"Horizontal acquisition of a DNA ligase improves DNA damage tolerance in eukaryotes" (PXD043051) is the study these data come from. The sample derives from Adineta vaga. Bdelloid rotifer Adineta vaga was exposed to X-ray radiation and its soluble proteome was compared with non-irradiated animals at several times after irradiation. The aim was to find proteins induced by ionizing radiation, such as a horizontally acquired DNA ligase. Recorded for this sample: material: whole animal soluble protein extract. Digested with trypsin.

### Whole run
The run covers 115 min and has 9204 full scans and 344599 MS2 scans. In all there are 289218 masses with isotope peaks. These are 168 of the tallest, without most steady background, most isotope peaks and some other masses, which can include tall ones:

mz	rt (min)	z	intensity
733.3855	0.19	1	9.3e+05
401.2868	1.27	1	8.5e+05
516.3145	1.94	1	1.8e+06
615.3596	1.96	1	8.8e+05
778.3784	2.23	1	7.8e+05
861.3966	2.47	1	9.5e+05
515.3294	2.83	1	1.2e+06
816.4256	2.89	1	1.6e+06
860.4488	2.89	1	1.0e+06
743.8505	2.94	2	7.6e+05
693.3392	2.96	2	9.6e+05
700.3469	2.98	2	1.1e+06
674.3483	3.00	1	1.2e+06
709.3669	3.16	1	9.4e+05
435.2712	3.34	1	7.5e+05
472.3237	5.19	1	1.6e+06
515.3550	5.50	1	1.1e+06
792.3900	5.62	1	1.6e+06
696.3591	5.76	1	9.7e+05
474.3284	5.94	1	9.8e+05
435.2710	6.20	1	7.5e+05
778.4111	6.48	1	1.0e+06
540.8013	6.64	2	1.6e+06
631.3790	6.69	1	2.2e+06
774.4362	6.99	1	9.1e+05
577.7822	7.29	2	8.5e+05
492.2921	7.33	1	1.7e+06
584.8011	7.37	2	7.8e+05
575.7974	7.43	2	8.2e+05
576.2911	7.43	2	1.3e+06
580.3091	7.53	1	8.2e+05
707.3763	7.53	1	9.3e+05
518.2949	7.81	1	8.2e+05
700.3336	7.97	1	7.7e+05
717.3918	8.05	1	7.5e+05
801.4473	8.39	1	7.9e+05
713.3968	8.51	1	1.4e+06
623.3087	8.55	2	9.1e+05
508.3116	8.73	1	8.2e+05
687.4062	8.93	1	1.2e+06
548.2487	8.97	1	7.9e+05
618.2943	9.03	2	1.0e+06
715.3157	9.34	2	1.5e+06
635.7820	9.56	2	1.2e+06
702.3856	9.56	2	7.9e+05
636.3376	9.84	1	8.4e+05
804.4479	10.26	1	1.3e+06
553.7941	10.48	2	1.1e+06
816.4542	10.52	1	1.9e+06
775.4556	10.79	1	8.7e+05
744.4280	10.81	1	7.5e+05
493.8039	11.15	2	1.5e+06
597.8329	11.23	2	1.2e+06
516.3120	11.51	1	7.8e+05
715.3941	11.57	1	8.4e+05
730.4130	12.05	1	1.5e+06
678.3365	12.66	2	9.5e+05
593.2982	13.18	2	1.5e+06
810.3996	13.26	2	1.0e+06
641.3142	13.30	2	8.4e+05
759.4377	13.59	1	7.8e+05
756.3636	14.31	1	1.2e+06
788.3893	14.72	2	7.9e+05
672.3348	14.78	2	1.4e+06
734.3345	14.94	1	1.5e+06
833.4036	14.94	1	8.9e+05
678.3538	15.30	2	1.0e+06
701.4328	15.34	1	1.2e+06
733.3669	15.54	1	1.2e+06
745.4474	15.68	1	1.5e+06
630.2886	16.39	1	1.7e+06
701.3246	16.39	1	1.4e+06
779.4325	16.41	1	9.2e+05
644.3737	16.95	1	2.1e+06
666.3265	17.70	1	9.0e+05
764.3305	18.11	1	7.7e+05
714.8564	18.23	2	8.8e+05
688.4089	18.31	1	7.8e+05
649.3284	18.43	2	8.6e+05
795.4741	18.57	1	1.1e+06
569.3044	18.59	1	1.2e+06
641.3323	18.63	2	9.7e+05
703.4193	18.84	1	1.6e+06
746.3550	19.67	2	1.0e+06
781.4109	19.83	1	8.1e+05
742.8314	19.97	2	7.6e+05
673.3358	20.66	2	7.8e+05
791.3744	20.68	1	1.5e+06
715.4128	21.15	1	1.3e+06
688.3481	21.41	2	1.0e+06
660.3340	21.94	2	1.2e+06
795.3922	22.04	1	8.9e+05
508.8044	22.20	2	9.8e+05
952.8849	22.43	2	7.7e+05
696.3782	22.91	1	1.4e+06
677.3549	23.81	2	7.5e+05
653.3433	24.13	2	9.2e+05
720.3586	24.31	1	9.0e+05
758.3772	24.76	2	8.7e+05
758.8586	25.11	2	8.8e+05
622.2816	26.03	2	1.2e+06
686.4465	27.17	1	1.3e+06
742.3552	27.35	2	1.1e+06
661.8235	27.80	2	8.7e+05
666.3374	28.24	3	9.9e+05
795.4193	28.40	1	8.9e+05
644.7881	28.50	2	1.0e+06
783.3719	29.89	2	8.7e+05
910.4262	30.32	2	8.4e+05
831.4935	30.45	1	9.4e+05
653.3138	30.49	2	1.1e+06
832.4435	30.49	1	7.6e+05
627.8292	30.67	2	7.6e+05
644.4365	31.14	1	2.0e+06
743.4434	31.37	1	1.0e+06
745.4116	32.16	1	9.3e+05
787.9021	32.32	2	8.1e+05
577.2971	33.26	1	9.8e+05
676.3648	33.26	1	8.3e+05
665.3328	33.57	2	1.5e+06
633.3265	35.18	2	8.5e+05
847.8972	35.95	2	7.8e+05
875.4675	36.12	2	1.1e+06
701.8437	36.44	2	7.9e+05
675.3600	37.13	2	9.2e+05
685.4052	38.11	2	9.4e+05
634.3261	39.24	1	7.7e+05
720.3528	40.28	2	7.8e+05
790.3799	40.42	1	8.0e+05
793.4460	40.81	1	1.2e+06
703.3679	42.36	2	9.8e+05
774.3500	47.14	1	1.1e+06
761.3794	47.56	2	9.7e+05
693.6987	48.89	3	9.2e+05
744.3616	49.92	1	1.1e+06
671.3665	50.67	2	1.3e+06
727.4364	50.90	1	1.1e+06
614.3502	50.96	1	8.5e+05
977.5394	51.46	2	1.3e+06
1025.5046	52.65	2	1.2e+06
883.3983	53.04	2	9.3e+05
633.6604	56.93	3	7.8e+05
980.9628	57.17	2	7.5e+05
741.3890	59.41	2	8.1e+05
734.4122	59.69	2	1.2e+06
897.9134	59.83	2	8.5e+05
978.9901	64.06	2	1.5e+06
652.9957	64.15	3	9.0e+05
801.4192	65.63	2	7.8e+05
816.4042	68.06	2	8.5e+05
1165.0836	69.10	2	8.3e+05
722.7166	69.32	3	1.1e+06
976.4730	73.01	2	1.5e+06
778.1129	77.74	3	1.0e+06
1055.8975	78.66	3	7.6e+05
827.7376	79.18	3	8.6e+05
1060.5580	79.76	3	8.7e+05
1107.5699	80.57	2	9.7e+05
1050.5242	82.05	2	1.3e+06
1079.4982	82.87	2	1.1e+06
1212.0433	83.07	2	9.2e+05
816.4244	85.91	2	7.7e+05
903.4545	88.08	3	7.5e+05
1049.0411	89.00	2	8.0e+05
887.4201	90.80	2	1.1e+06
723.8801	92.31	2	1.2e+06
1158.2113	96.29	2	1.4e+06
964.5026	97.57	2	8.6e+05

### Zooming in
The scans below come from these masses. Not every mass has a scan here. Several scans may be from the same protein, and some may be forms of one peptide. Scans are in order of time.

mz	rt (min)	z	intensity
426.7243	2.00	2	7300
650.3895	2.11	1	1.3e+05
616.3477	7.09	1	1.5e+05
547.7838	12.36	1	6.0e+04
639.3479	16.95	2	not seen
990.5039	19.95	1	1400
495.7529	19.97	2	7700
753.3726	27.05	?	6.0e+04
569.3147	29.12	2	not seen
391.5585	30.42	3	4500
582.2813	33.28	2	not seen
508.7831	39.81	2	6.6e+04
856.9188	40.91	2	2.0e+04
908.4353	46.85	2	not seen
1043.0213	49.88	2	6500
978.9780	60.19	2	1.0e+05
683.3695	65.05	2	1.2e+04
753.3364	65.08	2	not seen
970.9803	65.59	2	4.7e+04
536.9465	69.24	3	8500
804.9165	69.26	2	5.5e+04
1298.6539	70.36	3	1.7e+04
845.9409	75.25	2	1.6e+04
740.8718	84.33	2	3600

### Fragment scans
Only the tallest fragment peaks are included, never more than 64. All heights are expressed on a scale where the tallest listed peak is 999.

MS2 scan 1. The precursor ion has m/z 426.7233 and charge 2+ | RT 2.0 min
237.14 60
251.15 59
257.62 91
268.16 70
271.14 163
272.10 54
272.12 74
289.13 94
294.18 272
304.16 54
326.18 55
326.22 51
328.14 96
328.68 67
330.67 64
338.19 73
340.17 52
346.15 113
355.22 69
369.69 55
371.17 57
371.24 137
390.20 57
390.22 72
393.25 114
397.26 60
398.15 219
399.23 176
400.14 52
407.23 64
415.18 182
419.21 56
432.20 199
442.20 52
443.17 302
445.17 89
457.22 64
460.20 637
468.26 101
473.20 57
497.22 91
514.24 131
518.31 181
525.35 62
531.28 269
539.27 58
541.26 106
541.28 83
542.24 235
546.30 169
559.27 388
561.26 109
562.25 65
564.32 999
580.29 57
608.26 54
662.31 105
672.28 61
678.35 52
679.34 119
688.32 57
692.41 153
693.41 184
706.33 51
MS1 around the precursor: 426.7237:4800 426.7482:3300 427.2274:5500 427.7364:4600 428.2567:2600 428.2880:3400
Potential peptides:
  C[Carbamidomethyl]KGNVFK [high, 99%]
Explained peaks: 271.14 = internal-GNV, 272.10 = b2-NH3, 289.13 = b2, 294.18 = y2, 328.14 = b3-H2O, 338.19 = y6-NH3^2, 346.15 = b3, 393.25 = y3, 399.23 = internal-KGNV, 432.20 = a4, 443.17 = b4-NH3, 460.20 = b4, 531.28 = a5, 541.26 = b5-H2O, 542.24 = b5-NH3, 559.27 = b5, 564.32 = y5, 688.32 = b6-H2O, 692.41 = y6, 706.33 = b6

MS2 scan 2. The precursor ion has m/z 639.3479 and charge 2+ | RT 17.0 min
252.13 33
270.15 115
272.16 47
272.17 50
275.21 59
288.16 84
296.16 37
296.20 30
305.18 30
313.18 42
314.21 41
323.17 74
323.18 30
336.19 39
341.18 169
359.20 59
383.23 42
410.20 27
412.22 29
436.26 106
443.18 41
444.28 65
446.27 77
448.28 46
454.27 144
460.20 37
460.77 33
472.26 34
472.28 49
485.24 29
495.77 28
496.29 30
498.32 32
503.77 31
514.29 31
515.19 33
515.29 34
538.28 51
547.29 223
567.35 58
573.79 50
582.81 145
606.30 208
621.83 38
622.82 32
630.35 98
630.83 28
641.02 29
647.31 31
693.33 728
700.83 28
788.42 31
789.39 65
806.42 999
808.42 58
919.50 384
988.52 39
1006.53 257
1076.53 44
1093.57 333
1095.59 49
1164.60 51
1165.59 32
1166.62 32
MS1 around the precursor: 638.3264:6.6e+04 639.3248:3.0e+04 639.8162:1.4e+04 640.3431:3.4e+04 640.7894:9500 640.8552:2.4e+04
Potential peptides:
  LASSILSC[Carbamidomethyl]GNKK [high, 99%]
Explained peaks: 270.15 = internal-SSI-H2O, 272.16 = b3, 275.21 = y2, 288.16 = internal-SSI, 296.20 = internal-SIL-H2O, 314.21 = internal-SIL, 341.18 = b4-H2O, 359.20 = b4, 444.28 = a5, 446.27 = y4, 454.27 = b5-H2O, 460.20 = internal-C[Carbamidomethyl]GNK, 472.28 = b5, 503.77 = y9^2, 538.28 = y10-H2O^2, 547.29 = y10^2, 567.35 = b6-H2O, 582.81 = y11^2, 606.30 = y5, 630.35 = precursor-H2O^2, 630.83 = precursor-NH3^2, 693.33 = y6, 789.39 = y7-NH3, 806.42 = y7, 919.50 = y8, 988.52 = y9-H2O, 1006.53 = y9, 1076.53 = y10-NH3, 1093.57 = y10, 1164.60 = y11

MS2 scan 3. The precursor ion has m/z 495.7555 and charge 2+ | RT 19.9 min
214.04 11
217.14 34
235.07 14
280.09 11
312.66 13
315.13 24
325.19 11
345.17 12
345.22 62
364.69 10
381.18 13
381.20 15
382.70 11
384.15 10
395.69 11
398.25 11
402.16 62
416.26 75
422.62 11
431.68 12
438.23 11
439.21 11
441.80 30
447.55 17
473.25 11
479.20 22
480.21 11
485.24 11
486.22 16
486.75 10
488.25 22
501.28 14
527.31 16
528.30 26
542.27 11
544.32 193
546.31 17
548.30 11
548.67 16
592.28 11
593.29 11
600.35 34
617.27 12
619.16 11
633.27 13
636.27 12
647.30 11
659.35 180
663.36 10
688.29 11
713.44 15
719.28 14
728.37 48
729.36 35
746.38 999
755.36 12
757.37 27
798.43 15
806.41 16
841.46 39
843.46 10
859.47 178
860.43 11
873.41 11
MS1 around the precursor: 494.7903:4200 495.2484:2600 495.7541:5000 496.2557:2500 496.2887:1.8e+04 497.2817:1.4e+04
Potential peptides:
  MLSDQAVAR [high, 98%]
Explained peaks: 217.14 = a2, 315.13 = internal-DQA, 345.22 = y3, 398.25 = y4-H2O, 402.16 = internal-SDQA, 416.26 = y4, 486.75 = precursor-H2O^2, 544.32 = y5, 659.35 = y6, 728.37 = y7-H2O, 729.36 = y7-NH3, 746.38 = y7, 841.46 = y8-H2O, 859.47 = y8

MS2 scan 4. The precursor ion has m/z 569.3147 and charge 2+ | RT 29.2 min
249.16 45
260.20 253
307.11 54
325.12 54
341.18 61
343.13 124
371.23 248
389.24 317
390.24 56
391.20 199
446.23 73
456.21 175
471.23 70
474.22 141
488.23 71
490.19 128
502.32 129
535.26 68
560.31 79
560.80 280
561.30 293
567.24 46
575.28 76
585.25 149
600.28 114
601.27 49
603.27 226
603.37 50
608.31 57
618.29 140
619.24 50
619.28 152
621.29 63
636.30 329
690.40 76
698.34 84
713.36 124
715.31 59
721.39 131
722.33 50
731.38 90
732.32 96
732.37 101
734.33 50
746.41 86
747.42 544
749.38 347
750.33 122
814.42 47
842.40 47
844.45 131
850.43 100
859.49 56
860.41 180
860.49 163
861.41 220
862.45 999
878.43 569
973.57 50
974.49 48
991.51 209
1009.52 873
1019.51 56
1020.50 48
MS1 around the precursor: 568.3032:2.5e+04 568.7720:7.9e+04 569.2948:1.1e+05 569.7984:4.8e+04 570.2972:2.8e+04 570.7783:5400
Potential peptides:
  KFDGSTIELK [high, 99%]
Explained peaks: 260.20 = y2, 371.23 = y3-H2O, 389.24 = y3, 391.20 = b3, 502.32 = y4, 535.26 = b5, 560.31 = precursor-H2O^2, 560.80 = precursor-NH3^2, 561.30 = precursor-NH3^2 13C, 603.37 = y5, 608.31 = a6, 618.29 = b6-H2O, 636.30 = b6, 690.40 = y6, 721.39 = a7, 731.38 = b7-H2O, 747.42 = y7, 749.38 = b7, 844.45 = y8-H2O, 850.43 = a8, 860.41 = b8-H2O, 862.45 = y8, 878.43 = b8, 974.49 = b9-NH3, 991.51 = b9, 1009.52 = y9

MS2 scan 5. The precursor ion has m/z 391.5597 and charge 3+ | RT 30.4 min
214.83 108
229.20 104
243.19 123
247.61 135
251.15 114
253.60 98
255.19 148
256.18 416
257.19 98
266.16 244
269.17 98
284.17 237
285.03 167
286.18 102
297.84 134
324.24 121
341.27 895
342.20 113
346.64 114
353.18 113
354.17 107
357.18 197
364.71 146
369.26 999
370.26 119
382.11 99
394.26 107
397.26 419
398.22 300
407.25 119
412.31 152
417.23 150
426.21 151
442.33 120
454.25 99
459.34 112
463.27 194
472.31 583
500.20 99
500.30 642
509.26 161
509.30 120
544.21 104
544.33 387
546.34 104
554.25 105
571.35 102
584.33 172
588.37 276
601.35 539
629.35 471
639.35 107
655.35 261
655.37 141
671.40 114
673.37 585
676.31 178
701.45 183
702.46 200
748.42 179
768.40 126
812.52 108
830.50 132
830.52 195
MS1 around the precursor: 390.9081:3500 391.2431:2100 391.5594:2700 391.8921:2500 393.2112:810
Potential peptides:
  RVLMEFIHK [high, 99%]
Explained peaks: 256.18 = b2, 266.16 = y2-H2O, 284.17 = y2, 341.27 = a3, 369.26 = b3, 397.26 = y3, 398.22 = internal-FIH, 472.31 = a4, 500.30 = b4, 544.33 = y4, 601.35 = a5, 629.35 = b5, 673.37 = y5

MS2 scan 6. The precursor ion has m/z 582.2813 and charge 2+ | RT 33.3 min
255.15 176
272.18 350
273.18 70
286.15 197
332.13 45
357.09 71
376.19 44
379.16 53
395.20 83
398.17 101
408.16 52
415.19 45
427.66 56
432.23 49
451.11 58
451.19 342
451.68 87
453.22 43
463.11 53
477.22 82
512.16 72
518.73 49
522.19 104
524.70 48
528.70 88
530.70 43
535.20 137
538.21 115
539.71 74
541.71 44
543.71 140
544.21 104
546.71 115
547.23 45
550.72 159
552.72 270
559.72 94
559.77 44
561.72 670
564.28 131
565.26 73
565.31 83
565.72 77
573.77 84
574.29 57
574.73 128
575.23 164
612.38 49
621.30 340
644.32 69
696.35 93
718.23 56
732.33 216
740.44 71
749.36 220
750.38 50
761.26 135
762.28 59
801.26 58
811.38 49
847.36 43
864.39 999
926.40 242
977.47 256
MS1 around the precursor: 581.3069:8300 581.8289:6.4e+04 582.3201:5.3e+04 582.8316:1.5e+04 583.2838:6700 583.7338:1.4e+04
Potential peptides:
  WIDQGIGC[Carbamidomethyl]SK [high, 99%]
Explained peaks: 272.18 = a2, 415.19 = b3, 451.19 = y4, 564.28 = y5, 573.77 = precursor-NH3^2, 621.30 = y6, 732.33 = y7-NH3, 749.36 = y7, 847.36 = y8-NH3, 864.39 = y8, 977.47 = y9

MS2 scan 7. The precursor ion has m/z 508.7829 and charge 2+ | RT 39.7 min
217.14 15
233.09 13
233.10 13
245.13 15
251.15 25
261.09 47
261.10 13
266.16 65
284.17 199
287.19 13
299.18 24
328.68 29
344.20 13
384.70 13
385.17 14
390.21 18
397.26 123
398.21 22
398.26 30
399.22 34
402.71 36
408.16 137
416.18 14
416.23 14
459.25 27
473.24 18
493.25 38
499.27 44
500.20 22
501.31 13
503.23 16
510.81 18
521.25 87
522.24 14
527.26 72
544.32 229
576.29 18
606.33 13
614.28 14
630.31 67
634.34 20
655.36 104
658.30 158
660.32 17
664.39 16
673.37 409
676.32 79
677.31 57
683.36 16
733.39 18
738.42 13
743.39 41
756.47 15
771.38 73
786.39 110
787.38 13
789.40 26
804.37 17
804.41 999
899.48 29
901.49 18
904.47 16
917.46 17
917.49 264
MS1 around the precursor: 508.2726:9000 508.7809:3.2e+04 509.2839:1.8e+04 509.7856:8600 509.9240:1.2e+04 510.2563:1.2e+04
Compared with scan 5, this peptide measures about 156.11 Da lighter. Shared peaks include scan 5's y2, y3, y4 and y5. Moved by the same mass: scan 5's b4 to 344.20 (b3 here), b5 to 473.24 (b4 here).
Potential peptides:
  VLMEFIHK [high, 99%]
Explained peaks: 217.14 = internal-LM-CO, 233.10 = internal-ME-CO, 245.13 = internal-LM, 251.15 = internal-IH, 261.09 = internal-ME, 266.16 = y2-H2O, 284.17 = y2, 344.20 = b3, 397.26 = y3, 402.71 = y6^2, 408.16 = internal-MEF, 459.25 = y7^2, 473.24 = b4, 521.25 = internal-LMEF, 527.26 = internal-EFIH, 544.32 = y4, 655.36 = y5-H2O, 673.37 = y5, 733.39 = b6, 786.39 = y6-H2O, 787.38 = y6-NH3, 804.41 = y6, 899.48 = y7-H2O, 917.49 = y7

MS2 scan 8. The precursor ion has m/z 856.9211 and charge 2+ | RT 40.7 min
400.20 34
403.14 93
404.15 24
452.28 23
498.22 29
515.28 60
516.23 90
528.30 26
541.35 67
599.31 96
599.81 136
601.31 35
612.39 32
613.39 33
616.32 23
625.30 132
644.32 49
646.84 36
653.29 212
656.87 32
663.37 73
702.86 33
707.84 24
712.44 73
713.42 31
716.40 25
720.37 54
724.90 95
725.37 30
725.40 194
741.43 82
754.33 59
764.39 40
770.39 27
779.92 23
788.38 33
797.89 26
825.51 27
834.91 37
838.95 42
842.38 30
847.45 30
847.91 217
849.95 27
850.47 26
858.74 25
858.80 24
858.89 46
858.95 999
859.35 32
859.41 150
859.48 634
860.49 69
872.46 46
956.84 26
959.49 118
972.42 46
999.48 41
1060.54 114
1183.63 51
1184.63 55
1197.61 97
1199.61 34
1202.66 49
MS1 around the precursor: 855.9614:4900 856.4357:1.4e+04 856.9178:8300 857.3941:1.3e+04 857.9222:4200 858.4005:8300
Potential peptides: no confident match

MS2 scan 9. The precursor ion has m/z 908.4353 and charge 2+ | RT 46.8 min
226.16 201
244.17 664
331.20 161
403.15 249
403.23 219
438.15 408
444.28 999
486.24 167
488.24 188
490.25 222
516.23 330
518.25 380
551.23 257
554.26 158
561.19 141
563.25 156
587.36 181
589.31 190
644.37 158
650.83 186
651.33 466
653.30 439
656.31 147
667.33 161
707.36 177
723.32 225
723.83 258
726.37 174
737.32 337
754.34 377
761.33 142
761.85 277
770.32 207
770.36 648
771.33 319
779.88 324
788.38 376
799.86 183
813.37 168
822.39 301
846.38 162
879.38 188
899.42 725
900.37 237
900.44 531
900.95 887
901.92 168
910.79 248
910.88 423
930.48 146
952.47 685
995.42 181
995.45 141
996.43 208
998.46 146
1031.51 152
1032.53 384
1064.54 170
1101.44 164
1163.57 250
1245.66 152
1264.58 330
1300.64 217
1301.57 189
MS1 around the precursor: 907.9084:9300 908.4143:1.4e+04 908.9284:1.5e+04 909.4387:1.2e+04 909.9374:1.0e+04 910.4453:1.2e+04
Potential peptides:
  TGDEIHTSMEAGPFVPK [high, 99%]
Explained peaks: 244.17 = y2, 403.15 = b4, 488.24 = a5, 516.23 = b5, 551.23 = b10^2, 587.36 = y5, 644.37 = y6, 650.83 = y12^2, 653.30 = b6, 707.36 = y13^2, 737.32 = b14^2, 754.34 = b7, 899.42 = precursor-H2O^2, 1101.44 = b10, 1163.57 = y11, 1300.64 = y12

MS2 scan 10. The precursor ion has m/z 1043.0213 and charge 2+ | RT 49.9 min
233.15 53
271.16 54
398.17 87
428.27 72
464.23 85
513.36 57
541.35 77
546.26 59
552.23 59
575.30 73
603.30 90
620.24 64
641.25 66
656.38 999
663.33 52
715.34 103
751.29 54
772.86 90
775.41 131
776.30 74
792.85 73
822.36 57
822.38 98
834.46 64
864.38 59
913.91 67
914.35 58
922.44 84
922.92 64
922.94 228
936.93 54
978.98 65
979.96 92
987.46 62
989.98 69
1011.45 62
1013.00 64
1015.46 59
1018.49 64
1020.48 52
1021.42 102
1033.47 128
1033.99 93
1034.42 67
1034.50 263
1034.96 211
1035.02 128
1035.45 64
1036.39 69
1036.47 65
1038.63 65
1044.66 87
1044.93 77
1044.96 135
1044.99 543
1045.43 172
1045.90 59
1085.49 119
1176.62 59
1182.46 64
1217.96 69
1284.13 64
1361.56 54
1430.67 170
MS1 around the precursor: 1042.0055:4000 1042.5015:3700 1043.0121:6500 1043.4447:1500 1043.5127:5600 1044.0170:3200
Potential peptides:
  KIWLDPNEANEISNANTR [fairly high, 90%]
Explained peaks: 428.27 = b3, 513.36 = a4, 541.35 = b4, 575.30 = y5, 656.38 = b5, 715.34 = y13^2, 772.86 = y14^2, 775.41 = y7, 913.91 = y16-NH3^2, 922.44 = y16^2, 978.98 = y17^2, 1018.49 = y9, 1034.50 = precursor-NH3^2

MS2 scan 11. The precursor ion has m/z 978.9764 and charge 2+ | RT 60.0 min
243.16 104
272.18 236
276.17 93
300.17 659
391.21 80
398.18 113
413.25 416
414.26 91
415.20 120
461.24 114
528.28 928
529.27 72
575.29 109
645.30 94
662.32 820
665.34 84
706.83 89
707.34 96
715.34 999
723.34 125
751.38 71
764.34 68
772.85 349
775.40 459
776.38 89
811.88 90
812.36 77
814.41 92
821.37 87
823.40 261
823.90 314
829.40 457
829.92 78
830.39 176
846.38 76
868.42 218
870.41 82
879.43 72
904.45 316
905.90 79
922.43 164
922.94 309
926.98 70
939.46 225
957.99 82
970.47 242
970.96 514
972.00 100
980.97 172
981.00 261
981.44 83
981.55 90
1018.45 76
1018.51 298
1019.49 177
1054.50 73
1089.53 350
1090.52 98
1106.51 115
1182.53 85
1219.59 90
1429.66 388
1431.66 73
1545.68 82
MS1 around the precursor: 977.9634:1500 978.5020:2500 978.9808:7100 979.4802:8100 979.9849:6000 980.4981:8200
Against scan 10, this peptide measures about 128.09 Da lighter. Shared peaks include that scan's y5, y7, y9, y13^2, y14^2 and y16^2. Shifted by that mass: that scan's b3 to 300.17 (b2 here), b4 to 413.25 (b3 here), b5 to 528.28 (b4 here).
Potential peptides:
  IWLDPNEANEISNANTR [high, 99%]
Explained peaks: 272.18 = a2, 276.17 = y2, 300.17 = b2, 413.25 = b3, 415.20 = internal-WLD, 461.24 = y4, 528.28 = b4, 575.29 = y5, 645.30 = y6-NH3, 662.32 = y6, 706.83 = y13-NH3^2, 707.34 = y13-NH3^2 13C, 715.34 = y13^2, 764.34 = y14-NH3^2, 772.85 = y14^2, 775.40 = y7, 829.40 = y15^2, 868.42 = b7, 904.45 = y8, 922.43 = y16^2, 922.94 = y16^2 13C, 939.46 = b8, 970.47 = precursor-NH3^2, 970.96 = precursor-NH3^2 13C, 1018.51 = y9, 1089.53 = y10, 1182.53 = b10, 1429.66 = y13

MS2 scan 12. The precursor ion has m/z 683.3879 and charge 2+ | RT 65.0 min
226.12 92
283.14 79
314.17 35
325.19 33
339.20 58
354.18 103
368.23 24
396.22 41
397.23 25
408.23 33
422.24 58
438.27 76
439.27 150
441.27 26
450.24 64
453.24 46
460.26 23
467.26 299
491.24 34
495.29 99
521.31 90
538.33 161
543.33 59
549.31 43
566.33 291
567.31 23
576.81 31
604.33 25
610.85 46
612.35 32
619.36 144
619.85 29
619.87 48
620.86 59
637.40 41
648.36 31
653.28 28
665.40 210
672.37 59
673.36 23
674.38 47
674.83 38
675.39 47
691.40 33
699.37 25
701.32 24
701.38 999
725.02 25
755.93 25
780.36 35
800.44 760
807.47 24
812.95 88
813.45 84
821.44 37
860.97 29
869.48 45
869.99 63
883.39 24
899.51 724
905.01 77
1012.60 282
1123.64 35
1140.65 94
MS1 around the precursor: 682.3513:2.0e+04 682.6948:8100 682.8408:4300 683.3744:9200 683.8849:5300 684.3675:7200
Potential peptides:
  AGPQLVVPLMNAR [high, 99%]
Explained peaks: 226.12 = b3, 283.14 = internal-GPQ, 339.20 = internal-PQL, 354.18 = b4, 396.22 = internal-GPQL, 438.27 = internal-PQLV, 439.27 = a5, 450.24 = b5-NH3, 467.26 = b5, 491.24 = y4, 538.33 = a6, 549.31 = b6-NH3, 566.33 = b6, 604.33 = y5, 610.85 = y11-NH3^2, 619.36 = y11^2, 637.40 = a7, 648.36 = b7-NH3, 665.40 = b7, 674.38 = precursor-H2O^2, 701.38 = y6, 800.44 = y7, 899.51 = y8, 1012.60 = y9, 1123.64 = y10-NH3, 1140.65 = y10

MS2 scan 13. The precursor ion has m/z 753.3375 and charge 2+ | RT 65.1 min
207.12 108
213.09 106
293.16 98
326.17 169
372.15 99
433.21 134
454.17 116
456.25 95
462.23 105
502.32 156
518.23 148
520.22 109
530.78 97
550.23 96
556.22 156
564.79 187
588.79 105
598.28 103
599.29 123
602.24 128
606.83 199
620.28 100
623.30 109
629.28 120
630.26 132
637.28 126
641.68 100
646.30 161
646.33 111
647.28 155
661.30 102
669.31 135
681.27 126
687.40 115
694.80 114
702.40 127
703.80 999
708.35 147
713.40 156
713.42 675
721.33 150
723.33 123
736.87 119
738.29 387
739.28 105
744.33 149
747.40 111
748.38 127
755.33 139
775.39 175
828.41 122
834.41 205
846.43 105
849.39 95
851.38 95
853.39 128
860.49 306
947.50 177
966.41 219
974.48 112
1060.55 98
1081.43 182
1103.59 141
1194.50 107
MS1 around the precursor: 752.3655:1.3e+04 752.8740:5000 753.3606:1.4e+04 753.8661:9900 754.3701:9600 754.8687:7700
Potential peptides:
  VPDIDDIGMMEDR [high, 99%]
Explained peaks: 326.17 = internal-PDI, 550.23 = y4, 637.28 = b6-H2O, 669.31 = internal-PDIDDI, 681.27 = y5, 694.80 = y12-H2O^2, 703.80 = y12^2, 738.29 = y6, 744.33 = precursor-H2O^2, 851.38 = y7, 966.41 = y8, 1081.43 = y9

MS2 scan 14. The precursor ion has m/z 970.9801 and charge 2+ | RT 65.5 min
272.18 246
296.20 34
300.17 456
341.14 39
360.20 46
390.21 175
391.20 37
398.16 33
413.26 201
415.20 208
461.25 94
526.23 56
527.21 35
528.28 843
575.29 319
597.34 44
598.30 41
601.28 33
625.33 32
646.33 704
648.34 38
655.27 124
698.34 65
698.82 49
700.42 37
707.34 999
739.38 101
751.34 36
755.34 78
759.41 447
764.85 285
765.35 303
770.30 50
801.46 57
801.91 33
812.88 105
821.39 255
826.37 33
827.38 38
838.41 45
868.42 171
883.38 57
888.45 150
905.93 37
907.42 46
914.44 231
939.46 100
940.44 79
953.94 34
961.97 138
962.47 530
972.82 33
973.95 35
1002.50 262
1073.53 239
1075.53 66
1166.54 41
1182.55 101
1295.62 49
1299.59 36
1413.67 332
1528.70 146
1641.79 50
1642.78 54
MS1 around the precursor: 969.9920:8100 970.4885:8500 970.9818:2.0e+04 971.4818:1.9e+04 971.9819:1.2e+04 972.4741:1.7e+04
Potential peptides:
  IWLDPNEANEIANANTR [high, 99%]
Explained peaks: 272.18 = a2, 300.17 = b2, 390.21 = y3, 413.26 = b3, 415.20 = internal-WLD, 461.25 = y4, 526.23 = internal-PNEAN, 528.28 = b4, 575.29 = y5, 597.34 = a5, 625.33 = b5, 646.33 = y6, 655.27 = internal-PNEANE, 698.34 = y13-H2O^2, 698.82 = y13-NH3^2, 707.34 = y13^2, 739.38 = b6, 759.41 = y7, 764.85 = y14^2, 765.35 = y14^2 13C, 812.88 = y15-NH3^2, 821.39 = y15^2, 868.42 = b7, 888.45 = y8, 905.93 = y16-NH3^2, 914.44 = y16^2, 939.46 = b8, 961.97 = precursor-H2O^2, 962.47 = precursor-NH3^2, 1002.50 = y9, 1073.53 = y10, 1182.55 = b10, 1295.62 = b11, 1299.59 = y12-NH3, 1413.67 = y13, 1528.70 = y14, 1641.79 = y15

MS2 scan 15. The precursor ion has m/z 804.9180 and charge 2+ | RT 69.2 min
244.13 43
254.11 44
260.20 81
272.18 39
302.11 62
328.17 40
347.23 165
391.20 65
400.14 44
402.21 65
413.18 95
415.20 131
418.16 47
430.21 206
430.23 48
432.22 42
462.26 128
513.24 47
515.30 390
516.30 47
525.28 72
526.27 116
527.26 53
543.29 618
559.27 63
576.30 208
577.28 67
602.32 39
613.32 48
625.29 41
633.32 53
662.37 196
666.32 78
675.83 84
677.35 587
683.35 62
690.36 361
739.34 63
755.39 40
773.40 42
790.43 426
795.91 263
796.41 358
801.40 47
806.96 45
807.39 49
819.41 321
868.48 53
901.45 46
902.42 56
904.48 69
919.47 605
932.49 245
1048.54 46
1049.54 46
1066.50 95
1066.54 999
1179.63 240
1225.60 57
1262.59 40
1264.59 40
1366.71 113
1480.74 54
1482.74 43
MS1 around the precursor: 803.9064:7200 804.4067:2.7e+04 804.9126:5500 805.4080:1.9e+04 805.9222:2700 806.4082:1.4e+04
Potential peptides:
  KDWIFEITNDSIK [high, 99%]
Explained peaks: 244.13 = b2, 260.20 = y2, 302.11 = internal-DW, 347.23 = y3, 402.21 = a3, 413.18 = b3-NH3, 415.20 = internal-DWI, 418.16 = internal-TNDS, 430.21 = b3, 462.26 = y4, 515.30 = a4, 525.28 = b4-H2O, 526.27 = b4-NH3, 543.29 = b4, 559.27 = y5-NH3, 576.30 = y5, 662.37 = a5, 666.32 = b11-H2O^2, 677.35 = y6, 683.35 = y11^2, 690.36 = b5, 773.40 = y7-NH3, 790.43 = y7, 795.91 = precursor-H2O^2, 796.41 = precursor-NH3^2, 801.40 = b6-H2O, 819.41 = b6, 901.45 = y8-H2O, 919.47 = y8, 932.49 = b7, 1048.54 = y9-H2O, 1049.54 = y9-H2O 13C, 1066.54 = y9, 1179.63 = y10, 1480.74 = y12

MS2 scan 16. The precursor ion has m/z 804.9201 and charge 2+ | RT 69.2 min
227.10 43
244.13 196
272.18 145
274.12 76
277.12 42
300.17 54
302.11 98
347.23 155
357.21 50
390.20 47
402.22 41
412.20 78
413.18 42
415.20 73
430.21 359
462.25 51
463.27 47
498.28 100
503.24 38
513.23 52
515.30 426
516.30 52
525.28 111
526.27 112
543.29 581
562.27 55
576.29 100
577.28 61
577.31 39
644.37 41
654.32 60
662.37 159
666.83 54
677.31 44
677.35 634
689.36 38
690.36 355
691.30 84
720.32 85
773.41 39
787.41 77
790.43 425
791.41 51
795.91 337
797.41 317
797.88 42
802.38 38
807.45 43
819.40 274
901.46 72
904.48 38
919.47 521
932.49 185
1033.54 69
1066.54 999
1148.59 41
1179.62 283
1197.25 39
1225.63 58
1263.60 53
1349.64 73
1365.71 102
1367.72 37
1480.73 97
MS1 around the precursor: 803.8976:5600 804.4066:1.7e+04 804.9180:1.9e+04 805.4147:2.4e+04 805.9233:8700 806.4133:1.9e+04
The same precursor as scan 15 and at about the same time. The peaks in common include scan 15's y4, y5, y6, y7, y8, y9, y10 and y12.
Potential peptides:
  KDWIFEITNDSIK [high, 99%]
Explained peaks: 227.10 = b2-NH3, 244.13 = b2, 272.18 = internal-WI-CO, 277.12 = internal-FE, 300.17 = internal-WI, 347.23 = y3, 390.20 = internal-IFE, 402.22 = a3, 412.20 = b3-H2O, 413.18 = b3-NH3, 415.20 = internal-DWI, 430.21 = b3, 462.25 = y4, 515.30 = a4, 525.28 = b4-H2O, 526.27 = b4-NH3, 543.29 = b4, 576.29 = y5, 662.37 = a5, 677.35 = y6, 690.36 = b5, 773.41 = y7-NH3, 790.43 = y7, 791.41 = a6, 795.91 = precursor-H2O^2, 802.38 = b6-NH3, 819.40 = b6, 901.46 = y8-H2O, 919.47 = y8, 932.49 = b7, 1033.54 = b8, 1066.54 = y9, 1179.62 = y10, 1349.64 = b11, 1365.71 = y11, 1480.73 = y12

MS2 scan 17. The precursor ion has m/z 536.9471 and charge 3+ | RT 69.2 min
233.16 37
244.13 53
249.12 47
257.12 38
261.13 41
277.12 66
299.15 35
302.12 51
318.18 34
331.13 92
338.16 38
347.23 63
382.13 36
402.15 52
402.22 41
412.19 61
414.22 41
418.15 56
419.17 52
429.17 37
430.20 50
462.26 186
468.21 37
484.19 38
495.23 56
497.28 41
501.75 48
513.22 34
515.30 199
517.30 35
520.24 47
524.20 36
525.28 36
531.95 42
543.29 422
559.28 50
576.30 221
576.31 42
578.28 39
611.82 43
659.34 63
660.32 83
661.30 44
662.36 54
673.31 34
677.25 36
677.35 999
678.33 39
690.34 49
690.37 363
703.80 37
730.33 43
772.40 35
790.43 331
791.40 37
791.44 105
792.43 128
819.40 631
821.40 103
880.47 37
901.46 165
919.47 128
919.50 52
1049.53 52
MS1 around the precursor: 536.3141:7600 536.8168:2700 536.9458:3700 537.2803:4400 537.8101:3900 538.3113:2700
The same neutral mass as scan 15, at another charge and at about the same time. Recurring here: that scan's b5, b6, y3, y4, y5, y6, y7 and y8.
Potential peptides:
  KDWIFEITNDSIK [high, 99%]
Explained peaks: 244.13 = b2, 331.13 = internal-TND, 347.23 = y3, 402.22 = a3, 412.19 = b3-H2O, 418.15 = internal-TNDS, 430.20 = b3, 462.26 = y4, 515.30 = a4, 525.28 = b4-H2O, 543.29 = b4, 559.28 = y5-NH3, 576.30 = y5, 659.34 = y6-H2O, 660.32 = y6-NH3, 677.35 = y6, 690.37 = b5, 790.43 = y7, 791.40 = a6, 819.40 = b6, 901.46 = y8-H2O, 919.47 = y8, 1049.53 = y9-NH3

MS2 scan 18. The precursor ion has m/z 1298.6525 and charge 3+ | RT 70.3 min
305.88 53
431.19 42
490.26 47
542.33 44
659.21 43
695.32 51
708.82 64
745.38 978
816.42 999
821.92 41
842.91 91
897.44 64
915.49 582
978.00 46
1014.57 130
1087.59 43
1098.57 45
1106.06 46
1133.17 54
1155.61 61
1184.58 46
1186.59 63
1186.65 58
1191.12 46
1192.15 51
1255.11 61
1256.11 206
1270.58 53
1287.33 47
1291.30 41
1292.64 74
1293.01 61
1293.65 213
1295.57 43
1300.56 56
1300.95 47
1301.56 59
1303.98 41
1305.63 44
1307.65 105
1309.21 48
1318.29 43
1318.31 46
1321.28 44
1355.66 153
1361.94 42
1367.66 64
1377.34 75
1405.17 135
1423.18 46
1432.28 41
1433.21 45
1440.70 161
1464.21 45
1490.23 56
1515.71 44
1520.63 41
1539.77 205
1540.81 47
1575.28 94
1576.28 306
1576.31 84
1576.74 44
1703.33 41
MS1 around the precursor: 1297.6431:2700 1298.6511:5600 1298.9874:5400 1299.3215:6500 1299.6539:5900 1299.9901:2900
Potential peptides: not identified

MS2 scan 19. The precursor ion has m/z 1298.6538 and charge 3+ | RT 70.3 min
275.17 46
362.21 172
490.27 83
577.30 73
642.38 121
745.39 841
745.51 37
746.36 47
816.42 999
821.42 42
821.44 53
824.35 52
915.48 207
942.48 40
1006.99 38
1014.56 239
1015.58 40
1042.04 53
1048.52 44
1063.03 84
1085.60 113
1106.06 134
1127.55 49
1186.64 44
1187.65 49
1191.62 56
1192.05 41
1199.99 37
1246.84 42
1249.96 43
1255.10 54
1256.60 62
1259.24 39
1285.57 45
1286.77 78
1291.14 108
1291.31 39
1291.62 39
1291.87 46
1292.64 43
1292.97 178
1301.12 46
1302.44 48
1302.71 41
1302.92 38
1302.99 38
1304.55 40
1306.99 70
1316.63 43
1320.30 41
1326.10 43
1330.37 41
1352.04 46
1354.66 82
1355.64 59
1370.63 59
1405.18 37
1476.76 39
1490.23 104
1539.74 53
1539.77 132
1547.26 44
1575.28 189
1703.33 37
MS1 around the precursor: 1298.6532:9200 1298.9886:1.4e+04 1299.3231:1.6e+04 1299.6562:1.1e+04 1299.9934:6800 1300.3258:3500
Potential peptides: no peptide assigned

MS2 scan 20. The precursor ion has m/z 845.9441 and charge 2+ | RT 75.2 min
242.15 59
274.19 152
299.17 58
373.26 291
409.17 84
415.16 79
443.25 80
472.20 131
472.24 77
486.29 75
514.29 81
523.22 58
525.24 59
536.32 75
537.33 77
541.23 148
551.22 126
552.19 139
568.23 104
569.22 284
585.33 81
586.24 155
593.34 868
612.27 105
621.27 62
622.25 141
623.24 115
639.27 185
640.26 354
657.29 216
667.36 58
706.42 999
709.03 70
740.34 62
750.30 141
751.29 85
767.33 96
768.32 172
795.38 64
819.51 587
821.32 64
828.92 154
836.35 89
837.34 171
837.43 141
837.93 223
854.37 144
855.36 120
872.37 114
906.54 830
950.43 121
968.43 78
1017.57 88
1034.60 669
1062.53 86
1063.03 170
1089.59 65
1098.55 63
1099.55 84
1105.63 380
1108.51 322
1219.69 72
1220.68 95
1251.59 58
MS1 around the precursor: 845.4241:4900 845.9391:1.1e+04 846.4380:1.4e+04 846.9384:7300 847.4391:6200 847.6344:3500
Potential peptides:
  ELDNNAQSILGYVVR [high, 99%]
Explained peaks: 274.19 = y2, 373.26 = y3, 472.20 = b4, 536.32 = y4, 568.23 = b5-H2O, 569.22 = b5-NH3, 586.24 = b5, 593.34 = y5, 639.27 = b6-H2O, 640.26 = b6-NH3, 657.29 = b6, 667.36 = y12^2, 706.42 = y6, 767.33 = b7-H2O, 768.32 = b7-NH3, 819.51 = y7, 837.43 = precursor-NH3^2, 837.93 = precursor-NH3^2 13C, 854.37 = b8-H2O, 855.36 = b8-NH3, 872.37 = b8, 906.54 = y8, 968.43 = b9-NH3, 1017.57 = y9-NH3, 1034.60 = y9, 1098.55 = b10, 1099.55 = b10 13C, 1105.63 = y10, 1219.69 = y11

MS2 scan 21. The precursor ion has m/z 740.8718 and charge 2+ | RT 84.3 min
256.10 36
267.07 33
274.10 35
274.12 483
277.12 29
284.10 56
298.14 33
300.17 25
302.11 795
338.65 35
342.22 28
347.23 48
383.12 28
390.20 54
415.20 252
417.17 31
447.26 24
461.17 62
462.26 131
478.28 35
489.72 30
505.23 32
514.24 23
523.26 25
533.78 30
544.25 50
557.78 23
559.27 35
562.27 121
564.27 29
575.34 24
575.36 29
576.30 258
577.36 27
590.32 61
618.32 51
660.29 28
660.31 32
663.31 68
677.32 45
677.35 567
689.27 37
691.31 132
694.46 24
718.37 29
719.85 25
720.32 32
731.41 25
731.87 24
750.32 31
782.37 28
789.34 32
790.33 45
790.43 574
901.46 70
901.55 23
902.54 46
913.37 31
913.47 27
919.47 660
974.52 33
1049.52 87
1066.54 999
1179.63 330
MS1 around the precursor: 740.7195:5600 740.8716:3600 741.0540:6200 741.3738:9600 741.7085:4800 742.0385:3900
Relative to scan 17, this peptide measures about 128.09 Da lighter. Recurring here: that scan's y3, y4, y5, y6, y7 and y8. Moved by the same mass: that scan's b3 to 302.11 (b2 here), b4 to 415.20 (b3 here), b5 to 562.27 (b4 here), b6 to 691.31 (b5 here).
Potential peptides:
  DWIFEITNDSIK [high, 99%]
Explained peaks: 274.12 = a2, 277.12 = internal-FE, 284.10 = b2-H2O, 300.17 = internal-WI, 302.11 = b2, 347.23 = y3, 390.20 = internal-IFE, 415.20 = b3, 462.26 = y4, 533.78 = y9^2, 544.25 = b4-H2O, 559.27 = y5-NH3, 562.27 = b4, 576.30 = y5, 590.32 = y10^2, 660.31 = y6-NH3, 677.35 = y6, 691.31 = b5, 731.87 = precursor-H2O^2, 790.43 = y7, 901.46 = y8-H2O, 919.47 = y8, 1049.52 = y9-NH3, 1066.54 = y9, 1179.63 = y10

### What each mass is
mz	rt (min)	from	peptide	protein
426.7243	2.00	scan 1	C[Carbamidomethyl]KGNVFK	Ribosomal protein L19 (A0A814BMH3)
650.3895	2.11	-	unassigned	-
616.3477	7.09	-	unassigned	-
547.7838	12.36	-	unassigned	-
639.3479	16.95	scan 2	LASSILSC[Carbamidomethyl]GNKK	a variant or close relative of Ribosomal protein L19 (A0A814BMH3)
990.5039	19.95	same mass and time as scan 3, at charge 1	MLSDQAVAR	Ribosomal protein L19 (A0A814BMH3)
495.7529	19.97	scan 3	MLSDQAVAR	Ribosomal protein L19 (A0A814BMH3)
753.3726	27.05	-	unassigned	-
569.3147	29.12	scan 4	KFDGSTIELK	Uncharacterized protein (A0A815HWE4)
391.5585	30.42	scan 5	RVLMEFIHK	Ribosomal protein L19 (A0A814BMH3)
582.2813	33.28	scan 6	WIDQGIGC[Carbamidomethyl]SK	Malate synthase (A0A818T6C3)
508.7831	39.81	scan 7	VLMEFIHK	Ribosomal protein L19 (A0A814BMH3)
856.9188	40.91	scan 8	unassigned	-
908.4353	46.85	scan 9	TGDEIHTSMEAGPFVPK	a variant or close relative of Malate synthase (A0A818T6C3)
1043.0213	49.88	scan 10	KIWLDPNEANEISNANTR	Ribosomal protein L19 (A0A814BMH3)
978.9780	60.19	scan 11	IWLDPNEANEISNANTR	Ribosomal protein L19 (A0A814BMH3)
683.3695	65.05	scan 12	AGPQLVVPLMNAR	Malate synthase (A0A818T6C3)
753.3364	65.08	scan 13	VPDIDDIGMMEDR	a variant or close relative of Malate synthase (A0A818T6C3)
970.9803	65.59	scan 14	IWLDPNEANEIANANTR	a variant or close relative of Ribosomal protein L19 (A0A814BMH3)
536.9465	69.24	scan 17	KDWIFEITNDSIK	Uncharacterized protein (A0A815HWE4)
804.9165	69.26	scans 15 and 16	KDWIFEITNDSIK	Uncharacterized protein (A0A815HWE4)
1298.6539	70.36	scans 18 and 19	unassigned	-
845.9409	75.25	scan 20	ELDNNAQSILGYVVR	Malate synthase (A0A818T6C3)
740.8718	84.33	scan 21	DWIFEITNDSIK	Uncharacterized protein (A0A815HWE4)

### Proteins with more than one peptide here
- Scans 1, 2, 3, 5, 7, 10, 11 and 14: 8 peptides of Ribosomal protein L19 (EDS130_LOCUS11312, A0A814BMH3, Adineta ricciae) or of its close relatives.
- Scans 4, 15, 16, 17 and 21: 3 peptides of Uncharacterized protein (XAT740_LOCUS31810, A0A815HWE4, Adineta ricciae). These scans cover residues 189-198 and 209-221 of its 228 residues.
- Scans 6, 9, 12, 13 and 20: 5 peptides of Malate synthase (OKA104_LOCUS10952, A0A818T6C3, Adineta steineri) or of its close relatives.